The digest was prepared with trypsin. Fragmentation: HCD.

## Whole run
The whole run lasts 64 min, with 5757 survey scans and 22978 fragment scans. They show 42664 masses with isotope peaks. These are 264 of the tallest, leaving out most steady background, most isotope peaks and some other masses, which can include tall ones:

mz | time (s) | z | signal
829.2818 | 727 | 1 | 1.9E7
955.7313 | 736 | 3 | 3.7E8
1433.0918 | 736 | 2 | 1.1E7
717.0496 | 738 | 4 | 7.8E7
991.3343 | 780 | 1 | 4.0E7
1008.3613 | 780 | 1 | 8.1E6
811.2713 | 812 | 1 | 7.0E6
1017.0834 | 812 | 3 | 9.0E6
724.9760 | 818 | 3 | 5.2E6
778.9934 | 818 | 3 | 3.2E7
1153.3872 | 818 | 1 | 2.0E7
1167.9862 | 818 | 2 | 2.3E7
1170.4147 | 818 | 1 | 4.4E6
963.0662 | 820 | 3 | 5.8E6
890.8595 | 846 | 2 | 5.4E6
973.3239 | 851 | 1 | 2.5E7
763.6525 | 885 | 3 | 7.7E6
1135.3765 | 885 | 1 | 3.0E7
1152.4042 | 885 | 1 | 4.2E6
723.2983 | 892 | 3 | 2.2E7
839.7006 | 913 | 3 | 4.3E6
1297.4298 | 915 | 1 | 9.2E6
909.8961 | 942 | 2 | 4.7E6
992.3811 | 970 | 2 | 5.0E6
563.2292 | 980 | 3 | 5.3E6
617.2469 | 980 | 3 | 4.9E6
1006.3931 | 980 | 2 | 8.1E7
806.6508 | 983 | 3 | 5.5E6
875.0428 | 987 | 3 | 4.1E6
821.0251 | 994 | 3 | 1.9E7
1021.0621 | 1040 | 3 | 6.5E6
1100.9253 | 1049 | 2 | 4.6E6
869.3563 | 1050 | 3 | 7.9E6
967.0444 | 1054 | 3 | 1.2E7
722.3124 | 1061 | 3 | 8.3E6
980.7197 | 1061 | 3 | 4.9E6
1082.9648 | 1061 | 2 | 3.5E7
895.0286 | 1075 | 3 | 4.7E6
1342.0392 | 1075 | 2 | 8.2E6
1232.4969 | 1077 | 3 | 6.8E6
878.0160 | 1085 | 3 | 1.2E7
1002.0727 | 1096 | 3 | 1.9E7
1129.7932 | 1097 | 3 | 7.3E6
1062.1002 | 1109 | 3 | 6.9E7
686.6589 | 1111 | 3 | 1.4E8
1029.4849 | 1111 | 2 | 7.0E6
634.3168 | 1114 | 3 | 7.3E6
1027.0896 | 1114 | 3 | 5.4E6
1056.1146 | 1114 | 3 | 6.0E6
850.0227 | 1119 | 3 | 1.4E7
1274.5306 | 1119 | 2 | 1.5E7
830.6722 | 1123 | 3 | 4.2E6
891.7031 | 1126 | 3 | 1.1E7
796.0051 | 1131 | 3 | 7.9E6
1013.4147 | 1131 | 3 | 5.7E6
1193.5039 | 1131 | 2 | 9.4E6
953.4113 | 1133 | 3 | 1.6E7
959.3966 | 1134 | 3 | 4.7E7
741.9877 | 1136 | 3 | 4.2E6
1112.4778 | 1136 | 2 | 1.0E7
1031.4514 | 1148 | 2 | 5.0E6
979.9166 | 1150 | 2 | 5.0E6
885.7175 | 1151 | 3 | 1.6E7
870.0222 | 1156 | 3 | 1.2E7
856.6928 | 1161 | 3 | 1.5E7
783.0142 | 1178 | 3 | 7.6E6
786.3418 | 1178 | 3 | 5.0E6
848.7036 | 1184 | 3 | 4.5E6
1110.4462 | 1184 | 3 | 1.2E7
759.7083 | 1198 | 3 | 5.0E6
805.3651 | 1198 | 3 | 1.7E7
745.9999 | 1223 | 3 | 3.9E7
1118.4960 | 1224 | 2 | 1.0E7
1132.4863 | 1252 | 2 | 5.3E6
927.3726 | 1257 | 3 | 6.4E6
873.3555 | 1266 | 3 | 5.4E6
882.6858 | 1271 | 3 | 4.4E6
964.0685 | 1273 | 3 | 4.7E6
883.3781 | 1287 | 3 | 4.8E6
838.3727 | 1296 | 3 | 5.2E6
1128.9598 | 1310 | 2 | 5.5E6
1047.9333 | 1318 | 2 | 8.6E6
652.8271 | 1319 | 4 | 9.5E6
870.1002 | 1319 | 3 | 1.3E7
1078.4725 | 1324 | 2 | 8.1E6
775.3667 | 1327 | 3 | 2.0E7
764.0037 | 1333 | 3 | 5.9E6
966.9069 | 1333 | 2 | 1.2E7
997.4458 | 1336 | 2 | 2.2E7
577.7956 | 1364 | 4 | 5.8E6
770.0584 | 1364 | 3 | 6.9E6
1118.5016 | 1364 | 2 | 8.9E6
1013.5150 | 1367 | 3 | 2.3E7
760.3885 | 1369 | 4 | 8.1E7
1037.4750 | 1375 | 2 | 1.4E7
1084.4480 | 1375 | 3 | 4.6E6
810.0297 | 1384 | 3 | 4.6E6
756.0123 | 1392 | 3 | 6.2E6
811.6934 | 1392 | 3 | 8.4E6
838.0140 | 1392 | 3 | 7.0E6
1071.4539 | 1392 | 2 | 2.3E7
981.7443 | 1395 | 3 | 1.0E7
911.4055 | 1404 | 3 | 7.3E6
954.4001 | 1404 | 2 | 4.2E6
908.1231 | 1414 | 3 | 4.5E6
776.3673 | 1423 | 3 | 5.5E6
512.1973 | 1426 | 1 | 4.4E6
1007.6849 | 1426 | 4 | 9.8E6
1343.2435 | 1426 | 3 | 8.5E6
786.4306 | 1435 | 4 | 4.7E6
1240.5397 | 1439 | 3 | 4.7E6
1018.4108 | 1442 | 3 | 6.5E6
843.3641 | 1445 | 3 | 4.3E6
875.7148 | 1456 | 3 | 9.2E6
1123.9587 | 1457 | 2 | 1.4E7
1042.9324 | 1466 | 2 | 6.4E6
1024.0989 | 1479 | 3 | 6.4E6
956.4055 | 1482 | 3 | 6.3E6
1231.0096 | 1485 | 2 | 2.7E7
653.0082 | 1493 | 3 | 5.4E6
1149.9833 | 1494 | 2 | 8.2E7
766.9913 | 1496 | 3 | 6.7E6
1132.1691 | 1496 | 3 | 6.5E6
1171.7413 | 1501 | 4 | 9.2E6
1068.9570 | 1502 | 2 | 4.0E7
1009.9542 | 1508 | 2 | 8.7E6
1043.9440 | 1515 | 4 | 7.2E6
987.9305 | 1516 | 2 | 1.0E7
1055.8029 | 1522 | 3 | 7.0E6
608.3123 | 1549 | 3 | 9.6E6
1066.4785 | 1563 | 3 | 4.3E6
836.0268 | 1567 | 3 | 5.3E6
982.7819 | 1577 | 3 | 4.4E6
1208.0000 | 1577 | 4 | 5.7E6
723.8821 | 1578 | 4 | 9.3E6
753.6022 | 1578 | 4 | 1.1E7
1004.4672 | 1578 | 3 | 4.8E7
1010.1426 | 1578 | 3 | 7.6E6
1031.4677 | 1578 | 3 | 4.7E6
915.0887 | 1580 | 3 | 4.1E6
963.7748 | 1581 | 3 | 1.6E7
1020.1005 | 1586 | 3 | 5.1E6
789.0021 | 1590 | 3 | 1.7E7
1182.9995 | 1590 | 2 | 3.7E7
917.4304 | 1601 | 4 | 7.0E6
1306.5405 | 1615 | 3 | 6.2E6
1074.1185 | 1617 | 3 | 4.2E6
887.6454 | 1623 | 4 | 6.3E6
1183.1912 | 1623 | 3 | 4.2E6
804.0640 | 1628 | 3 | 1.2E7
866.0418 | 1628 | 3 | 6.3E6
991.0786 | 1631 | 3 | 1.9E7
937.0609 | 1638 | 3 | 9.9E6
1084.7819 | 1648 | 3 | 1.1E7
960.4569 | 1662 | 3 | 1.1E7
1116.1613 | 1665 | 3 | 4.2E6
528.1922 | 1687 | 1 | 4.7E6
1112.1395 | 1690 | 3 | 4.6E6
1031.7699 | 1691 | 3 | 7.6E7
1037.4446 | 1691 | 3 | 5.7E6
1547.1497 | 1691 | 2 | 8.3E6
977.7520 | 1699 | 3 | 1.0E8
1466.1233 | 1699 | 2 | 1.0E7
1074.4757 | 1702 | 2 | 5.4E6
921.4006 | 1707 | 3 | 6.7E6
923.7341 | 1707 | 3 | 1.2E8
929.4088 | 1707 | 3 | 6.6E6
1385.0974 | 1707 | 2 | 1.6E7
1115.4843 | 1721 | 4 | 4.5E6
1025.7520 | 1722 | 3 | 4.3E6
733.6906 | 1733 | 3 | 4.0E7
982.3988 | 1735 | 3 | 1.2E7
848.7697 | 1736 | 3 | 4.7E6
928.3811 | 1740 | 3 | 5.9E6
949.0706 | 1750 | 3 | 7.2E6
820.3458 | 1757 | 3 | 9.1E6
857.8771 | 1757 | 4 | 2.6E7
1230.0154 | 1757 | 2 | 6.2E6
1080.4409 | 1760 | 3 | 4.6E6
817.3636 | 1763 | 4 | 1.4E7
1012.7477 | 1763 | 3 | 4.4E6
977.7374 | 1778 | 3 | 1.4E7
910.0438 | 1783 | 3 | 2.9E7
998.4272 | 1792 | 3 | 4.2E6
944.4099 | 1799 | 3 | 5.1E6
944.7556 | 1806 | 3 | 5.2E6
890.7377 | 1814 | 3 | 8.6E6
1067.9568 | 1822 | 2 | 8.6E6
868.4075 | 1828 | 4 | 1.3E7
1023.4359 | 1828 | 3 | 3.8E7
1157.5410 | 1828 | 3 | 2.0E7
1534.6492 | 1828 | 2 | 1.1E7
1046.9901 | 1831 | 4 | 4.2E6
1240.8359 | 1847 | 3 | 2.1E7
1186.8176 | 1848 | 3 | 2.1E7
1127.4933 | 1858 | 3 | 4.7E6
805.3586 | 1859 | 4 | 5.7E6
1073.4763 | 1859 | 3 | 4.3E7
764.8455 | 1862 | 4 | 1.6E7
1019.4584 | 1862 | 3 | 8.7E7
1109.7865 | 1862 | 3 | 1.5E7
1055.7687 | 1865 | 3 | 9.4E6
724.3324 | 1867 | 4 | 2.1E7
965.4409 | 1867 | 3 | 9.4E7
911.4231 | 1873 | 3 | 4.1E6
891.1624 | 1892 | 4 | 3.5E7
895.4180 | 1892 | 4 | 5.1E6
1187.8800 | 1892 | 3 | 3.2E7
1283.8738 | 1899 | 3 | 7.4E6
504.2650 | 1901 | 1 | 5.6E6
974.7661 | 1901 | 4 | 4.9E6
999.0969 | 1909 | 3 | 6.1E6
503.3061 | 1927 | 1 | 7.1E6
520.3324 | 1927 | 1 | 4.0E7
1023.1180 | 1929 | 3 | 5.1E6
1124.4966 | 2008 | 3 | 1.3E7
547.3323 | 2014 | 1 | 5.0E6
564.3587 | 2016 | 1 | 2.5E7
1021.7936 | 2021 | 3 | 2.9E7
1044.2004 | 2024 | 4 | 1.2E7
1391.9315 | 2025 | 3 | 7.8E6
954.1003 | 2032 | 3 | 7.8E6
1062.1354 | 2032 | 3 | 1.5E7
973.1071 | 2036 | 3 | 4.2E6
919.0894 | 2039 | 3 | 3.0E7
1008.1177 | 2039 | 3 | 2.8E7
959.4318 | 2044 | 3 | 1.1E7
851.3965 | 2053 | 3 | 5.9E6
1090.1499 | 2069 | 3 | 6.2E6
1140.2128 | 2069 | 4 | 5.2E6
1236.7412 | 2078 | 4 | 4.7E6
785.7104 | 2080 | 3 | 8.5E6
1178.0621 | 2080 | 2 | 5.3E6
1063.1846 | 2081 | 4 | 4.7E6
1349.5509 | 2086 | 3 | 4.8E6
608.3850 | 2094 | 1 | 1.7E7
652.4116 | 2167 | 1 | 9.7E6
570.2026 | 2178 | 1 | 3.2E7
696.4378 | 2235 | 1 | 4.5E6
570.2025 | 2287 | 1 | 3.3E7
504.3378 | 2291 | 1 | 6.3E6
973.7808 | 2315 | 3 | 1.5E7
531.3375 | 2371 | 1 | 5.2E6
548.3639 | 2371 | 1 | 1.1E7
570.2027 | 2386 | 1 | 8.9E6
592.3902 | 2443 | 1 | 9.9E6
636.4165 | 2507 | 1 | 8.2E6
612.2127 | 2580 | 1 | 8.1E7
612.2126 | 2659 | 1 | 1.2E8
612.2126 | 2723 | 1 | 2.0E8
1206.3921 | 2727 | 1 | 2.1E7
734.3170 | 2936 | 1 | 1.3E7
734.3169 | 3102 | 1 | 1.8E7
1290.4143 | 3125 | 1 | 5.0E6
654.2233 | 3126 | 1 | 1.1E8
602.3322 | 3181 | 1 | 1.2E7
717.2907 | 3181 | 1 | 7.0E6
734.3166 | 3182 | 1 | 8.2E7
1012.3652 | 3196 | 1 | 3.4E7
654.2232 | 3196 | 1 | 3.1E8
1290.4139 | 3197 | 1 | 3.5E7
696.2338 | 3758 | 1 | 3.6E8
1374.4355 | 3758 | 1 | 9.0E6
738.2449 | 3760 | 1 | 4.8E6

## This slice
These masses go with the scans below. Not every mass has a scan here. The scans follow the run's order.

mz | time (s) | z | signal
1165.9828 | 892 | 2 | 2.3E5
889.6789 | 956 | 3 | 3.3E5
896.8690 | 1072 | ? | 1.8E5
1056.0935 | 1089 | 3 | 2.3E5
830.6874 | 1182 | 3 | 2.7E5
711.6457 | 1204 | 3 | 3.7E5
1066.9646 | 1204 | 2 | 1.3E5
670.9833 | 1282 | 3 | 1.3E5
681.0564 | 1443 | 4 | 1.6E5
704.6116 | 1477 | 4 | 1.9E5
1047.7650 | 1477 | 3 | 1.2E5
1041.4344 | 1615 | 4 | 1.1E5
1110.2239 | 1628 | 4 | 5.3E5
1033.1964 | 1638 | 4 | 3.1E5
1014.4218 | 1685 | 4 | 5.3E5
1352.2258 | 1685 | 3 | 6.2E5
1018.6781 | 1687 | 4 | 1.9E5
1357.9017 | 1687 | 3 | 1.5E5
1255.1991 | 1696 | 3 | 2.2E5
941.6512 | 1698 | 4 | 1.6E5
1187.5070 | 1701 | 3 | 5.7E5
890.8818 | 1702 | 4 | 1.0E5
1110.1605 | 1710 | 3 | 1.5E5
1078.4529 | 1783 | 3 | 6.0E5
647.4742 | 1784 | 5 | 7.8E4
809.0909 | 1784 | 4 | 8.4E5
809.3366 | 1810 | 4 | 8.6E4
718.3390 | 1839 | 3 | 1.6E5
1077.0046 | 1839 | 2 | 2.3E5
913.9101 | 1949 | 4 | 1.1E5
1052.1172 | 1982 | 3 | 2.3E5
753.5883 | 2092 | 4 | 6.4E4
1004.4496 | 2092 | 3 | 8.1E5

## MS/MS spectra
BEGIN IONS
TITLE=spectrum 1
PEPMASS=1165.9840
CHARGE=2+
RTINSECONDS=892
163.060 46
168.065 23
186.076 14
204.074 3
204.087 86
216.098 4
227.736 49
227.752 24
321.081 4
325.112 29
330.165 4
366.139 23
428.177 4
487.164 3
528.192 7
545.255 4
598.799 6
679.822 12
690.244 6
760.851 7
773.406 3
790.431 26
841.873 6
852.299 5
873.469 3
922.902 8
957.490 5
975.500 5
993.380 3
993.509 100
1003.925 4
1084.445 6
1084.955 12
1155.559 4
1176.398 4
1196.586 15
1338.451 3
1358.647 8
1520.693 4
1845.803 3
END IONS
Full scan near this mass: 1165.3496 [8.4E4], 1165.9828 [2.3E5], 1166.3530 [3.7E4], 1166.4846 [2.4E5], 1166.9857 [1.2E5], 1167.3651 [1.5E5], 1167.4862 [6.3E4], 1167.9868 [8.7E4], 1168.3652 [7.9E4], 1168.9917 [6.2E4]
Shortlist:
1) N[Glycan:HexNAc2Hex7]TTEVVK (prob. 90%)
Fragment matches: 216.098 b2; 545.255 b5; 428.177 b4-H2O; 168.065 oxonium HexNAc-2H2O; 186.076 oxonium HexNAc-H2O; 204.087 oxonium HexNAc; 366.139 oxonium HexHexNAc; 528.192 oxonium Hex2HexNAc; 598.799 Y2++; 679.822 Y3++; 760.851 Y4++; 790.431 Y0; 841.873 Y5++; 993.509 Y1; 1196.586 Y2; 1358.647 Y3; 1520.693 Y4; 330.165 internal TEV

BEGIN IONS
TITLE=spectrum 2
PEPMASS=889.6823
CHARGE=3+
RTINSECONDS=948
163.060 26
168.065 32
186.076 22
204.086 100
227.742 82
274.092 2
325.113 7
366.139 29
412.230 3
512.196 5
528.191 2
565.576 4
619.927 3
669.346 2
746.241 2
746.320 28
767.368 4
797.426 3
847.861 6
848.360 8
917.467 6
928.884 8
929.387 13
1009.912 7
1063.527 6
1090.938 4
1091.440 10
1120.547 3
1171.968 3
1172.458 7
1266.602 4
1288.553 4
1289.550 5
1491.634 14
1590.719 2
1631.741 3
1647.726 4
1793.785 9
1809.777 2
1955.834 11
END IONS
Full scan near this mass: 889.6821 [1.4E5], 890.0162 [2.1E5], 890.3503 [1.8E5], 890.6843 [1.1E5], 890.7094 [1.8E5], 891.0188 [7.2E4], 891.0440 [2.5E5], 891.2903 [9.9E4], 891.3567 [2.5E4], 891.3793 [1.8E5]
Shortlist:
1) SSNDSEAWHQK carrying about 1378 Da of N-glycan of unsettled composition (prob. 90%)
Fragment matches: 412.230 y3; 669.346 y5; 168.065 oxonium HexNAc-2H2O; 186.076 oxonium HexNAc-H2O; 204.086 oxonium HexNAc; 366.139 oxonium HexHexNAc; 528.191 oxonium Hex2HexNAc; 565.576 Y2+++; 746.320 Y1++; 847.861 Y2++; 928.884 Y3++; 1009.912 Y4++; 1090.938 Y5++; 1288.553 Y0; 1491.634 Y1; 848.360 Y2++ 13C; 929.387 Y3++ 13C; 1289.550 Y0 13C

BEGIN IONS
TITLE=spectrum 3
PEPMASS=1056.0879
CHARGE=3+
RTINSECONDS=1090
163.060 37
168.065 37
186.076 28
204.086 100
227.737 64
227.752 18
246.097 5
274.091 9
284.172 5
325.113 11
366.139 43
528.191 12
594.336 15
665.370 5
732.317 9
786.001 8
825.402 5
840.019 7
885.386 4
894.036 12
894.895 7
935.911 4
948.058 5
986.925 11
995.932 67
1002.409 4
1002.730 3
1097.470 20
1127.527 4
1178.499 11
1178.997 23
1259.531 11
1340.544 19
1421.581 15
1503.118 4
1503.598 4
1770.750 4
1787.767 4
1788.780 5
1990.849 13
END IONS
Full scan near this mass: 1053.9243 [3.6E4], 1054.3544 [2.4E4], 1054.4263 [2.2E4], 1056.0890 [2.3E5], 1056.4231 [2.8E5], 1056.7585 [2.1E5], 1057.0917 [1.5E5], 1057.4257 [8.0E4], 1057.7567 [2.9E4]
Shortlist:
1) EIC[Carbamidomethyl]SGNSSQC[Carbamidomethyl]APNVHK plus an N-glycan near 1378 Da; its composition is open (prob. 90%)
Fragment matches: 284.172 y2; 594.336 y5; 665.370 y6; 825.402 y7; 1127.527 y10; 168.065 oxonium HexNAc-2H2O; 186.076 oxonium HexNAc-H2O; 204.086 oxonium HexNAc; 366.139 oxonium HexHexNAc; 528.191 oxonium Hex2HexNAc; 786.001 Y3+++; 840.019 Y4+++; 894.036 Y5+++; 995.932 Y1++; 1097.470 Y2++; 1178.499 Y3++; 1259.531 Y4++; 1340.544 Y5++; 1787.767 Y0; 1990.849 Y1; 1178.997 Y3++ 13C; 1788.780 Y0 13C

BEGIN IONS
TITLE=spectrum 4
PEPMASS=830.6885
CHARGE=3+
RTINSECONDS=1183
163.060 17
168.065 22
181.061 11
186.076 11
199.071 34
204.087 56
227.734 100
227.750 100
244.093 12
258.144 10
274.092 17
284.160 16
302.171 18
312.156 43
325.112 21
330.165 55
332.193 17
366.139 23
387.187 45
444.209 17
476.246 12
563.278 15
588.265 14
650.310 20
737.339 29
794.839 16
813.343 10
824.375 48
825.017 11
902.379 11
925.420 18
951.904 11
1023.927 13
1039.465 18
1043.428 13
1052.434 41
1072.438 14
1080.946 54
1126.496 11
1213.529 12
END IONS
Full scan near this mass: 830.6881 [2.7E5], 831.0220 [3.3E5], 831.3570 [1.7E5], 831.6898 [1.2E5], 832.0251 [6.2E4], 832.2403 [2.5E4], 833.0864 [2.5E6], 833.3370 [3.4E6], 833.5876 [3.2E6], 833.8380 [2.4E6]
Shortlist:
1) [Acetyl]-SSLGGGSQDAGGSSSSSNTSSSSGSGQK (prob. 99%)
Fragment matches: 332.193 y3; 476.246 y5; 563.278 y6; 650.310 y7; 737.339 y8; 824.375 y9; 925.420 y10; 1039.465 y11; 1126.496 y12; 1213.529 y13; 794.839 y18++; 951.904 y21++; 1023.927 y23++; 1052.434 y24++; 1080.946 y25++; 330.165 b3; 387.187 b4; 444.209 b5; 588.265 b7; 902.379 b10; 258.144 y2-NH3; 1043.428 y24-H2O++; 1072.438 y25-NH3++; 199.071 b2-H2O; 312.156 b3-H2O; 813.343 b9-H2O; 302.171 a3; 825.017 precursor-NH3+++; 244.093 internal QD

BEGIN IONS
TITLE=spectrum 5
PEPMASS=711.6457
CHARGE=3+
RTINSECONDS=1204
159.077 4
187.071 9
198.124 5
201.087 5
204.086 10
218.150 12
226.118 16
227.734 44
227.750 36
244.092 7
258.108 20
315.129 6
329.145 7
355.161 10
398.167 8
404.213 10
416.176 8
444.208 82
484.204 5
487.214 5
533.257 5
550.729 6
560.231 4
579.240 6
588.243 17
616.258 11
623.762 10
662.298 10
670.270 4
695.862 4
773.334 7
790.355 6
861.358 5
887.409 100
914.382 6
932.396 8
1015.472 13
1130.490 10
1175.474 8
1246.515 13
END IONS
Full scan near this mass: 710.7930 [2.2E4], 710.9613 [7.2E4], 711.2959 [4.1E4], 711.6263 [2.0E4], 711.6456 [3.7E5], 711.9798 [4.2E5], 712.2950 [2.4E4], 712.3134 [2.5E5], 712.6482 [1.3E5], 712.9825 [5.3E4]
Shortlist:
1) AGEASAESTGAADGAPQEEGEAK (prob. 99%)
Fragment matches: 218.150 y2; 404.213 y4; 533.257 y5; 662.298 y6; 790.355 y7; 887.409 y8; 444.208 y8++; 1015.472 y10; 1130.490 y11; 258.108 b3; 329.145 b4; 416.176 b5; 487.214 b6; 616.258 b7; 861.358 b10; 932.396 b11; 1175.474 b14; 1246.515 b15; 773.334 y7-NH3; 398.167 b5-H2O; 914.382 b11-H2O; 159.077 internal AS; 187.071 internal GE; 198.124 internal PQ-CO; 201.087 internal EA; 226.118 internal PQ; 244.092 internal ADG; 315.129 internal GAAD; 355.161 internal PQE; 484.204 internal PQEE; 670.270 internal PQEEGE

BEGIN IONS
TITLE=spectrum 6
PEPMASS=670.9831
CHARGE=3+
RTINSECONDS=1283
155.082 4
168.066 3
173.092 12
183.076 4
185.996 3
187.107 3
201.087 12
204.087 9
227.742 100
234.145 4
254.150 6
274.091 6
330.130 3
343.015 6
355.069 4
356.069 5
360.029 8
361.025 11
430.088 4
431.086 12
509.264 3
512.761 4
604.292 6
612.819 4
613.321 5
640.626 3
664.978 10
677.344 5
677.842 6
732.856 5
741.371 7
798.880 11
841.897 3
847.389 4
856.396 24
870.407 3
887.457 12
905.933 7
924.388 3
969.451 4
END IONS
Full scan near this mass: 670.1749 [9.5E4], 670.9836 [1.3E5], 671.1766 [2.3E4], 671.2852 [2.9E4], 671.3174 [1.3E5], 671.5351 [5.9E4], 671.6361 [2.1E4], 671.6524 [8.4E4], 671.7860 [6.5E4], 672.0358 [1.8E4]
Shortlist:
1) EAVDDQESLHPSNQQVSK (prob. 99%)
Fragment matches: 234.145 y2; 887.457 y8; 512.761 y9++; 612.819 y11++; 677.344 y12++; 741.371 y13++; 798.880 y14++; 856.396 y15++; 905.933 y16++; 604.292 y16+++; 201.087 b2; 732.856 y13-NH3++; 847.389 y15-H2O++; 183.076 b2-H2O; 173.092 a2; 664.978 precursor-H2O+++; 330.130 internal VDD; 613.321 y11++ 13C; 677.842 y12++ 13C

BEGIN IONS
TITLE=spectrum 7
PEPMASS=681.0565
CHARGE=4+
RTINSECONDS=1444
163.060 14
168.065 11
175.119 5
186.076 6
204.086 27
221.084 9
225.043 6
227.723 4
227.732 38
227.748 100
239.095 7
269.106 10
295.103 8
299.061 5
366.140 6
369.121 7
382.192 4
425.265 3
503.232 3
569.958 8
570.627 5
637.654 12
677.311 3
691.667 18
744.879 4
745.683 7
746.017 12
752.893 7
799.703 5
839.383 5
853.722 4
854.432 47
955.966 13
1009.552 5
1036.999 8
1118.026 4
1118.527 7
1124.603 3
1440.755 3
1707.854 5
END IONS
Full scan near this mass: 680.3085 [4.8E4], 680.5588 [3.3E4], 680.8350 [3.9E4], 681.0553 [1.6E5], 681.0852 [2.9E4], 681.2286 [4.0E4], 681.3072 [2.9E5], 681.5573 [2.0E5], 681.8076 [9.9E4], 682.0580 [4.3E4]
Shortlist:
1) MHLN[Glycan:HexNAc2Hex5]GSNVQVLHR (prob. 90%)
Fragment matches: 175.119 y1; 425.265 y3; 1009.552 y9; 269.106 b2; 382.192 b3; 168.065 oxonium HexNAc-2H2O; 186.076 oxonium HexNAc-H2O; 204.086 oxonium HexNAc; 366.140 oxonium HexHexNAc; 569.958 Y1+++; 637.654 Y2+++; 691.667 Y3+++; 745.683 Y4+++; 752.893 Y0++; 799.703 Y5+++; 854.432 Y1++; 955.966 Y2++; 1036.999 Y3++; 1118.026 Y4++; 1707.854 Y1; 746.017 Y4+++ 13C; 1118.527 Y4++ 13C

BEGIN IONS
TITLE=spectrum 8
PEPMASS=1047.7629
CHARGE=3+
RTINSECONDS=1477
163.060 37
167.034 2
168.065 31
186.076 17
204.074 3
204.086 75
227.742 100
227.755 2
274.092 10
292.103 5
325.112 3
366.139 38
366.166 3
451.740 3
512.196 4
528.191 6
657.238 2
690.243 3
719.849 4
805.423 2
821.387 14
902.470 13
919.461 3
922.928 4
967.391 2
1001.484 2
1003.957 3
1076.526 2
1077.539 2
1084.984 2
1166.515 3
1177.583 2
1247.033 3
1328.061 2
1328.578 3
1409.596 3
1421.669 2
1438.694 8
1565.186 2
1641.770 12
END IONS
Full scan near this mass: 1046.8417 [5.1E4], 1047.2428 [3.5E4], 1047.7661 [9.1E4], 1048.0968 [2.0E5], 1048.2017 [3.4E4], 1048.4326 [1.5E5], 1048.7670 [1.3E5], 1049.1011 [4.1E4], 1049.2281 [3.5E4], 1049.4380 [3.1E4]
Shortlist:
1) NFTSSPPGQTQFK plus an N-glycan near 1703 Da; its composition is open (prob. 90%)
Fragment matches: 805.423 y7; 902.470 y8; 451.740 y8++; 1076.526 y10; 1177.583 y11; 168.065 oxonium HexNAc-2H2O; 186.076 oxonium HexNAc-H2O; 204.086 oxonium HexNAc; 366.139 oxonium HexHexNAc; 528.191 oxonium Hex2HexNAc; 719.849 Y0++; 821.387 Y1++; 922.928 Y2++; 1003.957 Y3++; 1084.984 Y4++; 1438.694 Y0; 1641.770 Y1; 1077.539 y10 13C

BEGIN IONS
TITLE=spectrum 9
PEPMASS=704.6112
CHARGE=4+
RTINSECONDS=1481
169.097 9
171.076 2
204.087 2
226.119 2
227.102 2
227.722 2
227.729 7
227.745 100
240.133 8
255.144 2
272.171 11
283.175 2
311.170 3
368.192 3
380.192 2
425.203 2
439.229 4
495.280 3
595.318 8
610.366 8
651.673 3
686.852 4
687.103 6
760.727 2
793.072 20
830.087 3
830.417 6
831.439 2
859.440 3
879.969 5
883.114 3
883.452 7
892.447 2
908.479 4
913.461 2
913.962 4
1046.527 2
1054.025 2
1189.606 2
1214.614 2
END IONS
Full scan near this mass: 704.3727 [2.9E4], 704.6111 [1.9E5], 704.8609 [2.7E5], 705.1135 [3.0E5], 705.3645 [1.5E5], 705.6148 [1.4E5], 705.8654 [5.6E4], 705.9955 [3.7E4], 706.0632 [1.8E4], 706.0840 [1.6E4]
Shortlist:
1) APAAQPPTEHGPPPPRPAPGPAEPPEPR (prob. 99%)
Fragment matches: 272.171 y2; 595.318 y5; 892.447 y8; 1046.527 y10; 1214.614 y12; 831.439 y16++; 879.969 y17++; 908.479 y18++; 651.673 y19+++; 760.727 y22+++; 793.072 y23+++; 859.440 y25+++; 883.114 y26+++; 686.852 y27++++; 169.097 b2; 240.133 b3; 311.170 b4; 439.229 b5; 255.144 y2-NH3; 283.175 a4; 226.119 internal APG; 368.192 internal PAAQ; 425.203 internal PPTE; 687.103 y27++++ 13C; 883.452 y26+++ 13C

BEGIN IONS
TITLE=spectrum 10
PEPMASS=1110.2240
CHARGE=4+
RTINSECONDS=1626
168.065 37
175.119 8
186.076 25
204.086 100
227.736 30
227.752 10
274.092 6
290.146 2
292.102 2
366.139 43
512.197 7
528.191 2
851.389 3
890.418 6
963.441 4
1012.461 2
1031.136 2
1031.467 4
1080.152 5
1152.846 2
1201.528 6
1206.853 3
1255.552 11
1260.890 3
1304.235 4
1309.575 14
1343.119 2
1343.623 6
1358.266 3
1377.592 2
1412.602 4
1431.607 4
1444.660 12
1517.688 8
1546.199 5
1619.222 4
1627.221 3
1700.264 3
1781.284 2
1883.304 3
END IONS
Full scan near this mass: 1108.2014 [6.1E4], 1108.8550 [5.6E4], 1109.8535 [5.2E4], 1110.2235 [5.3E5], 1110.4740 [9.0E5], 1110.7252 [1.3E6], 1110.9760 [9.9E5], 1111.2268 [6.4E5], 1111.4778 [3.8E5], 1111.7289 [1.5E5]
Shortlist: none found

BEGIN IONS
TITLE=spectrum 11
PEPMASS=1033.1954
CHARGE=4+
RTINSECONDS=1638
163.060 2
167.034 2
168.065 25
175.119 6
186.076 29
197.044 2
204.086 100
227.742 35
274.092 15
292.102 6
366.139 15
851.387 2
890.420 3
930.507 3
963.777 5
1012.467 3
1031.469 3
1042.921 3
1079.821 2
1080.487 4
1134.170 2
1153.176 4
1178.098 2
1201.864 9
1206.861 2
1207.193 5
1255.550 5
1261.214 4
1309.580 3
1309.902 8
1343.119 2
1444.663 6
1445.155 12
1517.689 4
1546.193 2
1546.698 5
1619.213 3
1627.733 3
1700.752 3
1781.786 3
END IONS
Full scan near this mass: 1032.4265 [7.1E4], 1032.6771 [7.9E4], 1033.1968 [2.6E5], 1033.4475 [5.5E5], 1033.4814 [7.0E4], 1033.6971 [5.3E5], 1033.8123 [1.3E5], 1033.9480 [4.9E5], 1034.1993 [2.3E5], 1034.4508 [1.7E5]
Shortlist: none found

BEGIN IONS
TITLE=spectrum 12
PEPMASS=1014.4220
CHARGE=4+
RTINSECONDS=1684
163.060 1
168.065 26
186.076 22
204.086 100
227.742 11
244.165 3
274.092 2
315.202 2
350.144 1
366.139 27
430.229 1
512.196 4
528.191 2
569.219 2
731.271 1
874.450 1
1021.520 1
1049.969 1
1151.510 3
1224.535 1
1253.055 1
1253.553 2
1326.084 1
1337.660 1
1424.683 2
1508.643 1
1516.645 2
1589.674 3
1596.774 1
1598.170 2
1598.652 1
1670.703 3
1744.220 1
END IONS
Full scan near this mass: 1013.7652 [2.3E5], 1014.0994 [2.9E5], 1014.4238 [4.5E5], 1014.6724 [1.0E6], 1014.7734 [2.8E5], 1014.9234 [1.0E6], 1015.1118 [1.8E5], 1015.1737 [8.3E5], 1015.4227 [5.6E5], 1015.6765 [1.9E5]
Shortlist:
1) GTNESDASSTQFTTEIDAPK plus an N-glycan near 1956 Da; its composition is open (prob. 90%)
Fragment matches: 244.165 y2; 315.202 y3; 430.229 y4; 874.450 y8; 1021.520 y9; 1337.660 y12; 1424.683 y13; 168.065 oxonium HexNAc-2H2O; 186.076 oxonium HexNAc-H2O; 204.086 oxonium HexNAc; 366.139 oxonium HexHexNAc; 512.196 oxonium HexHexNAcFuc; 528.191 oxonium Hex2HexNAc; 1049.969 Y0++; 1151.510 Y1++; 1224.535 Y1+Fuc++; 1253.055 Y2++; 1326.084 Y2+Fuc++; 1253.553 Y2++ 13C

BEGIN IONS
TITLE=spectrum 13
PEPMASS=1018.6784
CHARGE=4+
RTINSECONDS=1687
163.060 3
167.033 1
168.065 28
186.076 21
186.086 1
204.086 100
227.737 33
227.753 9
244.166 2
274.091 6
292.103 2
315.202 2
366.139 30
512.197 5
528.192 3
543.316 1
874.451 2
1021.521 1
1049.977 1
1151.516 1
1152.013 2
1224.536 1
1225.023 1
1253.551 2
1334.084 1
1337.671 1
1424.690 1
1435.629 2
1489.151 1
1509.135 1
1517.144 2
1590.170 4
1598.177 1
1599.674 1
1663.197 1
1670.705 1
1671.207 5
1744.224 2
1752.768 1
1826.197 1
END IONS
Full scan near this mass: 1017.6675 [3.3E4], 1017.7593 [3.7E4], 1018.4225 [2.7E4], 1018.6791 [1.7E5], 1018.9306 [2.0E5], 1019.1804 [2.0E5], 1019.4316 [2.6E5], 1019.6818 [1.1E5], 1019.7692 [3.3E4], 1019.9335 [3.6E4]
Shortlist:
1) GTNESDASSTQFTTEIDAPK carrying about 1972 Da of N-glycan of unsettled composition, taking the precursor as the M+1 isotope peak (prob. 90%)
Fragment matches: 244.166 y2; 315.202 y3; 543.316 y5; 874.451 y8; 1021.521 y9; 1337.671 y12; 1424.690 y13; 168.065 oxonium HexNAc-2H2O; 186.076 oxonium HexNAc-H2O; 204.086 oxonium HexNAc; 366.139 oxonium HexHexNAc; 512.197 oxonium HexHexNAcFuc; 528.192 oxonium Hex2HexNAc; 1049.977 Y0++; 1151.516 Y1++; 1224.536 Y1+Fuc++; 1334.084 Y3++; 1152.013 Y1++ 13C

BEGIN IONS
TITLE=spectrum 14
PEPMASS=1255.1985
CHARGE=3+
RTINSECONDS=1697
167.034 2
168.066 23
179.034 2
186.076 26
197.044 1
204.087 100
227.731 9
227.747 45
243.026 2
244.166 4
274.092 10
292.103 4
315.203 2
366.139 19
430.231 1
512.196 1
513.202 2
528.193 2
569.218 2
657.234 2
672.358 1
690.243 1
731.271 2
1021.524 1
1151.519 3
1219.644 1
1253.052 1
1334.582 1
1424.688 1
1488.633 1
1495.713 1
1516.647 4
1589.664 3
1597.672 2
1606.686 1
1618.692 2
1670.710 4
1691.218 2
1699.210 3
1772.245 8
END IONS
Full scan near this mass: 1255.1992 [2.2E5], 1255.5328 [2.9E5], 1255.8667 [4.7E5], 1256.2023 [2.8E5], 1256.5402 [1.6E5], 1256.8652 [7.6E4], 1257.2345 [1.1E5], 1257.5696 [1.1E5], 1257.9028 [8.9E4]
Shortlist:
1) GTNESDASSTQFTTEIDAPK, glycosylated (about 1664 Da of glycan, composition uncertain), taking the precursor as the M+1 isotope peak (prob. 90%)
Fragment matches: 244.166 y2; 315.203 y3; 430.231 y4; 672.358 y6; 1021.524 y9; 1424.688 y13; 168.066 oxonium HexNAc-2H2O; 186.076 oxonium HexNAc-H2O; 204.087 oxonium HexNAc; 366.139 oxonium HexHexNAc; 528.193 oxonium Hex2HexNAc; 1151.519 Y1++; 1253.052 Y2++

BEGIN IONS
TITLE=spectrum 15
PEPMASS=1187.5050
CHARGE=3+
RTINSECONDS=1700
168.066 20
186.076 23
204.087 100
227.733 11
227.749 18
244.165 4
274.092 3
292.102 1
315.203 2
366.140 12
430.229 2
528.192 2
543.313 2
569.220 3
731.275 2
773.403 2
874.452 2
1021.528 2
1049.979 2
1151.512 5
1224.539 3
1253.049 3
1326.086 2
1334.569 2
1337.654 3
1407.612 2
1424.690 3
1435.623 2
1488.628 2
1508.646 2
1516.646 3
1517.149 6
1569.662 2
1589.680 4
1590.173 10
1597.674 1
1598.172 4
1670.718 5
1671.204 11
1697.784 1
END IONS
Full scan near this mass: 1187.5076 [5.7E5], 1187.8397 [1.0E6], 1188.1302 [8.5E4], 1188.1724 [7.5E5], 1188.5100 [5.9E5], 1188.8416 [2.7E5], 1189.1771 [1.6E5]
Shortlist:
1) GTNESDASSTQFTTEIDAPK carrying about 1461 Da of N-glycan of unsettled composition, taking the precursor as the M+1 isotope peak (prob. 90%)
Fragment matches: 244.165 y2; 315.203 y3; 430.229 y4; 543.313 y5; 773.403 y7; 874.452 y8; 1021.528 y9; 1337.654 y12; 1424.690 y13; 1697.784 y16; 168.066 oxonium HexNAc-2H2O; 186.076 oxonium HexNAc-H2O; 204.087 oxonium HexNAc; 366.140 oxonium HexHexNAc; 528.192 oxonium Hex2HexNAc; 1049.979 Y0++; 1151.512 Y1++; 1253.049 Y2++

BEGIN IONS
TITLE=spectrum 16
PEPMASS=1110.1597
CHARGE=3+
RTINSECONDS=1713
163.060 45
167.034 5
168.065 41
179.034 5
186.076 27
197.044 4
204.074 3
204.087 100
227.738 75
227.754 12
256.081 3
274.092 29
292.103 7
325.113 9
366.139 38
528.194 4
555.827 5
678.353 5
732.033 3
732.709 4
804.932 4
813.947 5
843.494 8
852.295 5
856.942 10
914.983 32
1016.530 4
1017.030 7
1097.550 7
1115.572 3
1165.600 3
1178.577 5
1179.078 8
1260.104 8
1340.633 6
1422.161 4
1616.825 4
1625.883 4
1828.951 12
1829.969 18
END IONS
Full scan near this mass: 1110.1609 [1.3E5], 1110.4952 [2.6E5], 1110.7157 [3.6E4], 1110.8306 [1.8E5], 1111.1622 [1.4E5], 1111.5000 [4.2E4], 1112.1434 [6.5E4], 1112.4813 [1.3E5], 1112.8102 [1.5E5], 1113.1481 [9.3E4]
Shortlist: unknown

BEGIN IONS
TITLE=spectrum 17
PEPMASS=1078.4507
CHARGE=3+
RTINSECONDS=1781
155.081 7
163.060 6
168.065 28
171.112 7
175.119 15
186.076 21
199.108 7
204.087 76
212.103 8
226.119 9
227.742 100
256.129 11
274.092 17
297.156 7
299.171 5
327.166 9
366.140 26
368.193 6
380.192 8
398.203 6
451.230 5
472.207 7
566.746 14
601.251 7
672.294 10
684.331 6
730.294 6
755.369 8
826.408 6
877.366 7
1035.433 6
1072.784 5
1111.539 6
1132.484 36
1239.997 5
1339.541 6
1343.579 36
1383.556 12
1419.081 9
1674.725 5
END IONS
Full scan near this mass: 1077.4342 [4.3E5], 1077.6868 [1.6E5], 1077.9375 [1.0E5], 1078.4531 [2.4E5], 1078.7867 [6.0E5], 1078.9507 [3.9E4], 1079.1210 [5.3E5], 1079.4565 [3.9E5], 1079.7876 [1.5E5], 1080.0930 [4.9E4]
Shortlist:
1) TPGAAASGAAASSNDGNC[Carbamidomethyl]GC[Carbamidomethyl]LPNPGTFEEC[Carbamidomethyl]HR (prob. 99%)
Fragment matches: 175.119 y1; 472.207 y3; 601.251 y4; 730.294 y5; 877.366 y6; 1035.433 y8; 1132.484 y9; 566.746 y9++; 1343.579 y11; 672.294 y11++; 1239.997 y22++; 1339.541 y25++; 199.108 b2; 256.129 b3; 327.166 b4; 398.203 b5; 684.331 b9; 755.369 b10; 826.408 b11; 380.192 b5-H2O; 451.230 b6-H2O; 171.112 a2; 299.171 a4; 1072.784 precursor-NH3+++; 155.081 internal PG; 212.103 internal PN; 226.119 internal PGA; 297.156 internal PGAA; 368.193 internal PGAAA

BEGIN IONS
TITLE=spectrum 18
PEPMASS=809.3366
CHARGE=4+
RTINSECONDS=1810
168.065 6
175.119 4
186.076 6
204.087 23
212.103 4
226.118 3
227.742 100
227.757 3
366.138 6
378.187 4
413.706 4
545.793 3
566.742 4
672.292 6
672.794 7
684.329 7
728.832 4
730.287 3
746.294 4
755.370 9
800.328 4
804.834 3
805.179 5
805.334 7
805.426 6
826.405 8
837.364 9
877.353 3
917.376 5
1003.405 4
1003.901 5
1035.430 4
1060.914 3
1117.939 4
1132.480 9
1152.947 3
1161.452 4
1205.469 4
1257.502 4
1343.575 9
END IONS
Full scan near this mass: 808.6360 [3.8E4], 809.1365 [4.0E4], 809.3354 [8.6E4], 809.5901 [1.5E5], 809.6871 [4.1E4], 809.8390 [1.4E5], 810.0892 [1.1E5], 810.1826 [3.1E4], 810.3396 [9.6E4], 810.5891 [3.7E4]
Compared with scan 17, this peptide measures about 0.99 Da heavier. Shared peaks include scan 17's y1, y5, y6, y8, y9, y9++, y11 and y11++.
Shortlist:
1) TPGAAASGAAASSNDGN[Deamidated]C[Carbamidomethyl]GC[Carbamidomethyl]LPNPGTFEEC[Carbamidomethyl]HR (prob. 95%)
Fragment matches: 175.119 y1; 730.287 y5; 877.353 y6; 1035.430 y8; 1132.480 y9; 566.742 y9++; 1343.575 y11; 672.292 y11++; 728.832 y12++; 837.364 y14++; 917.376 y15++; 1003.405 y17++; 1060.914 y18++; 1117.939 y19++; 1161.452 y20++; 684.329 b9; 755.370 b10; 826.405 b11; 800.328 y13-NH3++; 1152.947 y20-NH3++; 804.834 precursor-H2O++++; 226.118 internal PGA; 672.794 y11++ 13C; 1003.901 y17++ 13C

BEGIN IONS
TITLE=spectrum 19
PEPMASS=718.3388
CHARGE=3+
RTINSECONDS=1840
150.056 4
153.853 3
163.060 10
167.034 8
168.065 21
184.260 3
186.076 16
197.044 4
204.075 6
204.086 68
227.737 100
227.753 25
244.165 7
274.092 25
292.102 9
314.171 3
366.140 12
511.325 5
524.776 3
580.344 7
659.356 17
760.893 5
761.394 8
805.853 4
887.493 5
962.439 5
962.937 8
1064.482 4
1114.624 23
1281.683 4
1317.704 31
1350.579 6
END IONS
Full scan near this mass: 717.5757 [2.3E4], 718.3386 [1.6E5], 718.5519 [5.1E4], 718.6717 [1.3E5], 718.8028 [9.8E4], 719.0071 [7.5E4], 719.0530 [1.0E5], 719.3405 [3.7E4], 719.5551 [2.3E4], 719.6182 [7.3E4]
Shortlist:
1) NLTFQGPLPK carrying about 1038 Da of N-glycan of unsettled composition (prob. 90%)
Fragment matches: 244.165 y2; 511.325 y5; 887.493 y8; 168.065 oxonium HexNAc-2H2O; 186.076 oxonium HexNAc-H2O; 204.086 oxonium HexNAc; 366.140 oxonium HexHexNAc; 659.356 Y1++; 760.893 Y2++; 1114.624 Y0; 1317.704 Y1; 761.394 Y2++ 13C

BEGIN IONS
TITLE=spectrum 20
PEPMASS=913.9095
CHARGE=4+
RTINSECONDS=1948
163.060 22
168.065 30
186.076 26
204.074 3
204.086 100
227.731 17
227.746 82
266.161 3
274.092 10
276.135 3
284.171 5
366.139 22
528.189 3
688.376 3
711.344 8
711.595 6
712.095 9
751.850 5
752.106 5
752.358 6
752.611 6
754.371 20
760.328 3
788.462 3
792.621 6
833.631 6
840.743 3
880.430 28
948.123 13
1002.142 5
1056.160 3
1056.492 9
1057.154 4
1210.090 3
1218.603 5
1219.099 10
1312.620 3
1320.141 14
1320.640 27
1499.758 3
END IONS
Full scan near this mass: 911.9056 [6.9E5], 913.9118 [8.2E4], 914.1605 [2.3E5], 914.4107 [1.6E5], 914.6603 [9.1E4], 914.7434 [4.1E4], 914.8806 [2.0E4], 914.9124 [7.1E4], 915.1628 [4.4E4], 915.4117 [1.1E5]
Shortlist: unassigned

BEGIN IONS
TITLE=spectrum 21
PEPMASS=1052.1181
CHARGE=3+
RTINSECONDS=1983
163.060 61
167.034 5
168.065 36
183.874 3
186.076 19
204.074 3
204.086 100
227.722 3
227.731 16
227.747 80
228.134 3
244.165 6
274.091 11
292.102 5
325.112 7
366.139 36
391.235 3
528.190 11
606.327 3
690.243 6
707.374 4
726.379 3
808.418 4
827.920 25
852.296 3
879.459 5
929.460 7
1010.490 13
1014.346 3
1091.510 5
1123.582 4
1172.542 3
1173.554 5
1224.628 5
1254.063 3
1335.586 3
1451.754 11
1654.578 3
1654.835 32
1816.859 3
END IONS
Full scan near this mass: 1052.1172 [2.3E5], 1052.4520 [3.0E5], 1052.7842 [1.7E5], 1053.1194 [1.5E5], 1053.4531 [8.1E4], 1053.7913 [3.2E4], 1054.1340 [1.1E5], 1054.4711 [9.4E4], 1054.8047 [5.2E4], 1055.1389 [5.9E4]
Shortlist:
1) NLTLMATTSQFPK plus an N-glycan near 1703 Da; its composition is open (prob. 90%)
Fragment matches: 244.165 y2; 391.235 y3; 606.327 y5; 707.374 y6; 808.418 y7; 879.459 y8; 1010.490 y9; 1123.582 y10; 1224.628 y11; 228.134 b2; 168.065 oxonium HexNAc-2H2O; 186.076 oxonium HexNAc-H2O; 204.086 oxonium HexNAc; 366.139 oxonium HexHexNAc; 528.190 oxonium Hex2HexNAc; 726.379 Y0++; 827.920 Y1++; 929.460 Y2++; 1091.510 Y4++; 1172.542 Y5++; 1451.754 Y0; 1654.835 Y1

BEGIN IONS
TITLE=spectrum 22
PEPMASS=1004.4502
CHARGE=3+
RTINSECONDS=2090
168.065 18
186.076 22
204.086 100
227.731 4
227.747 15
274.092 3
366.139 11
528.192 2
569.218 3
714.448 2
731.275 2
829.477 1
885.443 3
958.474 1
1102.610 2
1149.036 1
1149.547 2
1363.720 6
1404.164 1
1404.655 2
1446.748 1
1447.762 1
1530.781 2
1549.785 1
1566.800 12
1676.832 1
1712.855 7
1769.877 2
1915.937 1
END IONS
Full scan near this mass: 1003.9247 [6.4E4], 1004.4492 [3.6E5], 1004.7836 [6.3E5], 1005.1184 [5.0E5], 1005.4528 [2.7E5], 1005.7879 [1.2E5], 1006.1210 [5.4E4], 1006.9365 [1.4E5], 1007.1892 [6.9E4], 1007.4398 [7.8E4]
Shortlist:
1) N[Glycan:HexNAc5Hex3Fuc1]FSSVDNLNLLK (prob. 90%)
Fragment matches: 714.448 y6; 829.477 y7; 1102.610 y10; 168.065 oxonium HexNAc-2H2O; 186.076 oxonium HexNAc-H2O; 204.086 oxonium HexNAc; 366.139 oxonium HexHexNAc; 528.192 oxonium Hex2HexNAc; 885.443 Y2++; 958.474 Y2+Fuc++; 1363.720 Y0; 1566.800 Y1; 1712.855 Y1+Fuc; 1769.877 Y2; 1915.937 Y2+Fuc

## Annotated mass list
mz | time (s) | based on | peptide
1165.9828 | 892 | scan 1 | N[Glycan:HexNAc2Hex7]TTEVVK
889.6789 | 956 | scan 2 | SSNDSEAWHQK plus an N-glycan near 1378 Da; its composition is open
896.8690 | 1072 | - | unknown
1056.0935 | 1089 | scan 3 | EIC[Carbamidomethyl]SGNSSQC[Carbamidomethyl]APNVHK with an N-glycan of about 1378 Da, composition not settled
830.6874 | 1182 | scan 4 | [Acetyl]-SSLGGGSQDAGGSSSSSNTSSSSGSGQK
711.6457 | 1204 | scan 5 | AGEASAESTGAADGAPQEEGEAK
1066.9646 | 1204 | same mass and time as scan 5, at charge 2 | AGEASAESTGAADGAPQEEGEAK
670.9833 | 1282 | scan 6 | EAVDDQESLHPSNQQVSK
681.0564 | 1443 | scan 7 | MHLN[Glycan:HexNAc2Hex5]GSNVQVLHR
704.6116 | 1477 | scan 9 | APAAQPPTEHGPPPPRPAPGPAEPPEPR
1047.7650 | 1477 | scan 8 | NFTSSPPGQTQFK plus an N-glycan near 1703 Da; its composition is open
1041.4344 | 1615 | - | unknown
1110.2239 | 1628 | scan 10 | unknown
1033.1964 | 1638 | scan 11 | unknown
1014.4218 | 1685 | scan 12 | GTNESDASSTQFTTEIDAPK plus an N-glycan near 1956 Da; its composition is open
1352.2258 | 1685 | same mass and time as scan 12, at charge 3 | GTNESDASSTQFTTEIDAPK carrying about 1956 Da of N-glycan of unsettled composition
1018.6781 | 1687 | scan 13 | GTNESDASSTQFTTEIDAPK, glycosylated (about 1972 Da of glycan, composition uncertain), taking the precursor as the M+1 isotope peak
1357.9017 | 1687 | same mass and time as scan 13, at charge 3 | GTNESDASSTQFTTEIDAPK with an N-glycan of about 1972 Da, composition not settled, taking the precursor as the M+1 isotope peak
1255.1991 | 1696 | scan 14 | GTNESDASSTQFTTEIDAPK with an N-glycan of about 1664 Da, composition not settled, taking the precursor as the M+1 isotope peak
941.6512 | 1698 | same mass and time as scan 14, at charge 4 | GTNESDASSTQFTTEIDAPK plus an N-glycan near 1664 Da; its composition is open, taking the precursor as the M+1 isotope peak
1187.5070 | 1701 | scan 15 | GTNESDASSTQFTTEIDAPK plus an N-glycan near 1461 Da; its composition is open, taking the precursor as the M+1 isotope peak
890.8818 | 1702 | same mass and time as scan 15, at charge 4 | GTNESDASSTQFTTEIDAPK with an N-glycan of about 1461 Da, composition not settled, taking the precursor as the M+1 isotope peak
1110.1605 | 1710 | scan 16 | unknown
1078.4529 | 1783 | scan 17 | TPGAAASGAAASSNDGNC[Carbamidomethyl]GC[Carbamidomethyl]LPNPGTFEEC[Carbamidomethyl]HR
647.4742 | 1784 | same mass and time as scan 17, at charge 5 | TPGAAASGAAASSNDGNC[Carbamidomethyl]GC[Carbamidomethyl]LPNPGTFEEC[Carbamidomethyl]HR
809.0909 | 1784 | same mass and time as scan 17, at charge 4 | TPGAAASGAAASSNDGNC[Carbamidomethyl]GC[Carbamidomethyl]LPNPGTFEEC[Carbamidomethyl]HR
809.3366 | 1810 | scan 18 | TPGAAASGAAASSNDGN[Deamidated]C[Carbamidomethyl]GC[Carbamidomethyl]LPNPGTFEEC[Carbamidomethyl]HR
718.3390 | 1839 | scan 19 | NLTFQGPLPK, glycosylated (about 1038 Da of glycan, composition uncertain)
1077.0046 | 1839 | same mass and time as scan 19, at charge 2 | NLTFQGPLPK, glycosylated (about 1038 Da of glycan, composition uncertain)
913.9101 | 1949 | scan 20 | unknown
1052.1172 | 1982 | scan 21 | NLTLMATTSQFPK carrying about 1703 Da of N-glycan of unsettled composition
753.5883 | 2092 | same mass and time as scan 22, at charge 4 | N[Glycan:HexNAc5Hex3Fuc1]FSSVDNLNLLK
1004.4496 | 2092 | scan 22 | N[Glycan:HexNAc5Hex3Fuc1]FSSVDNLNLLK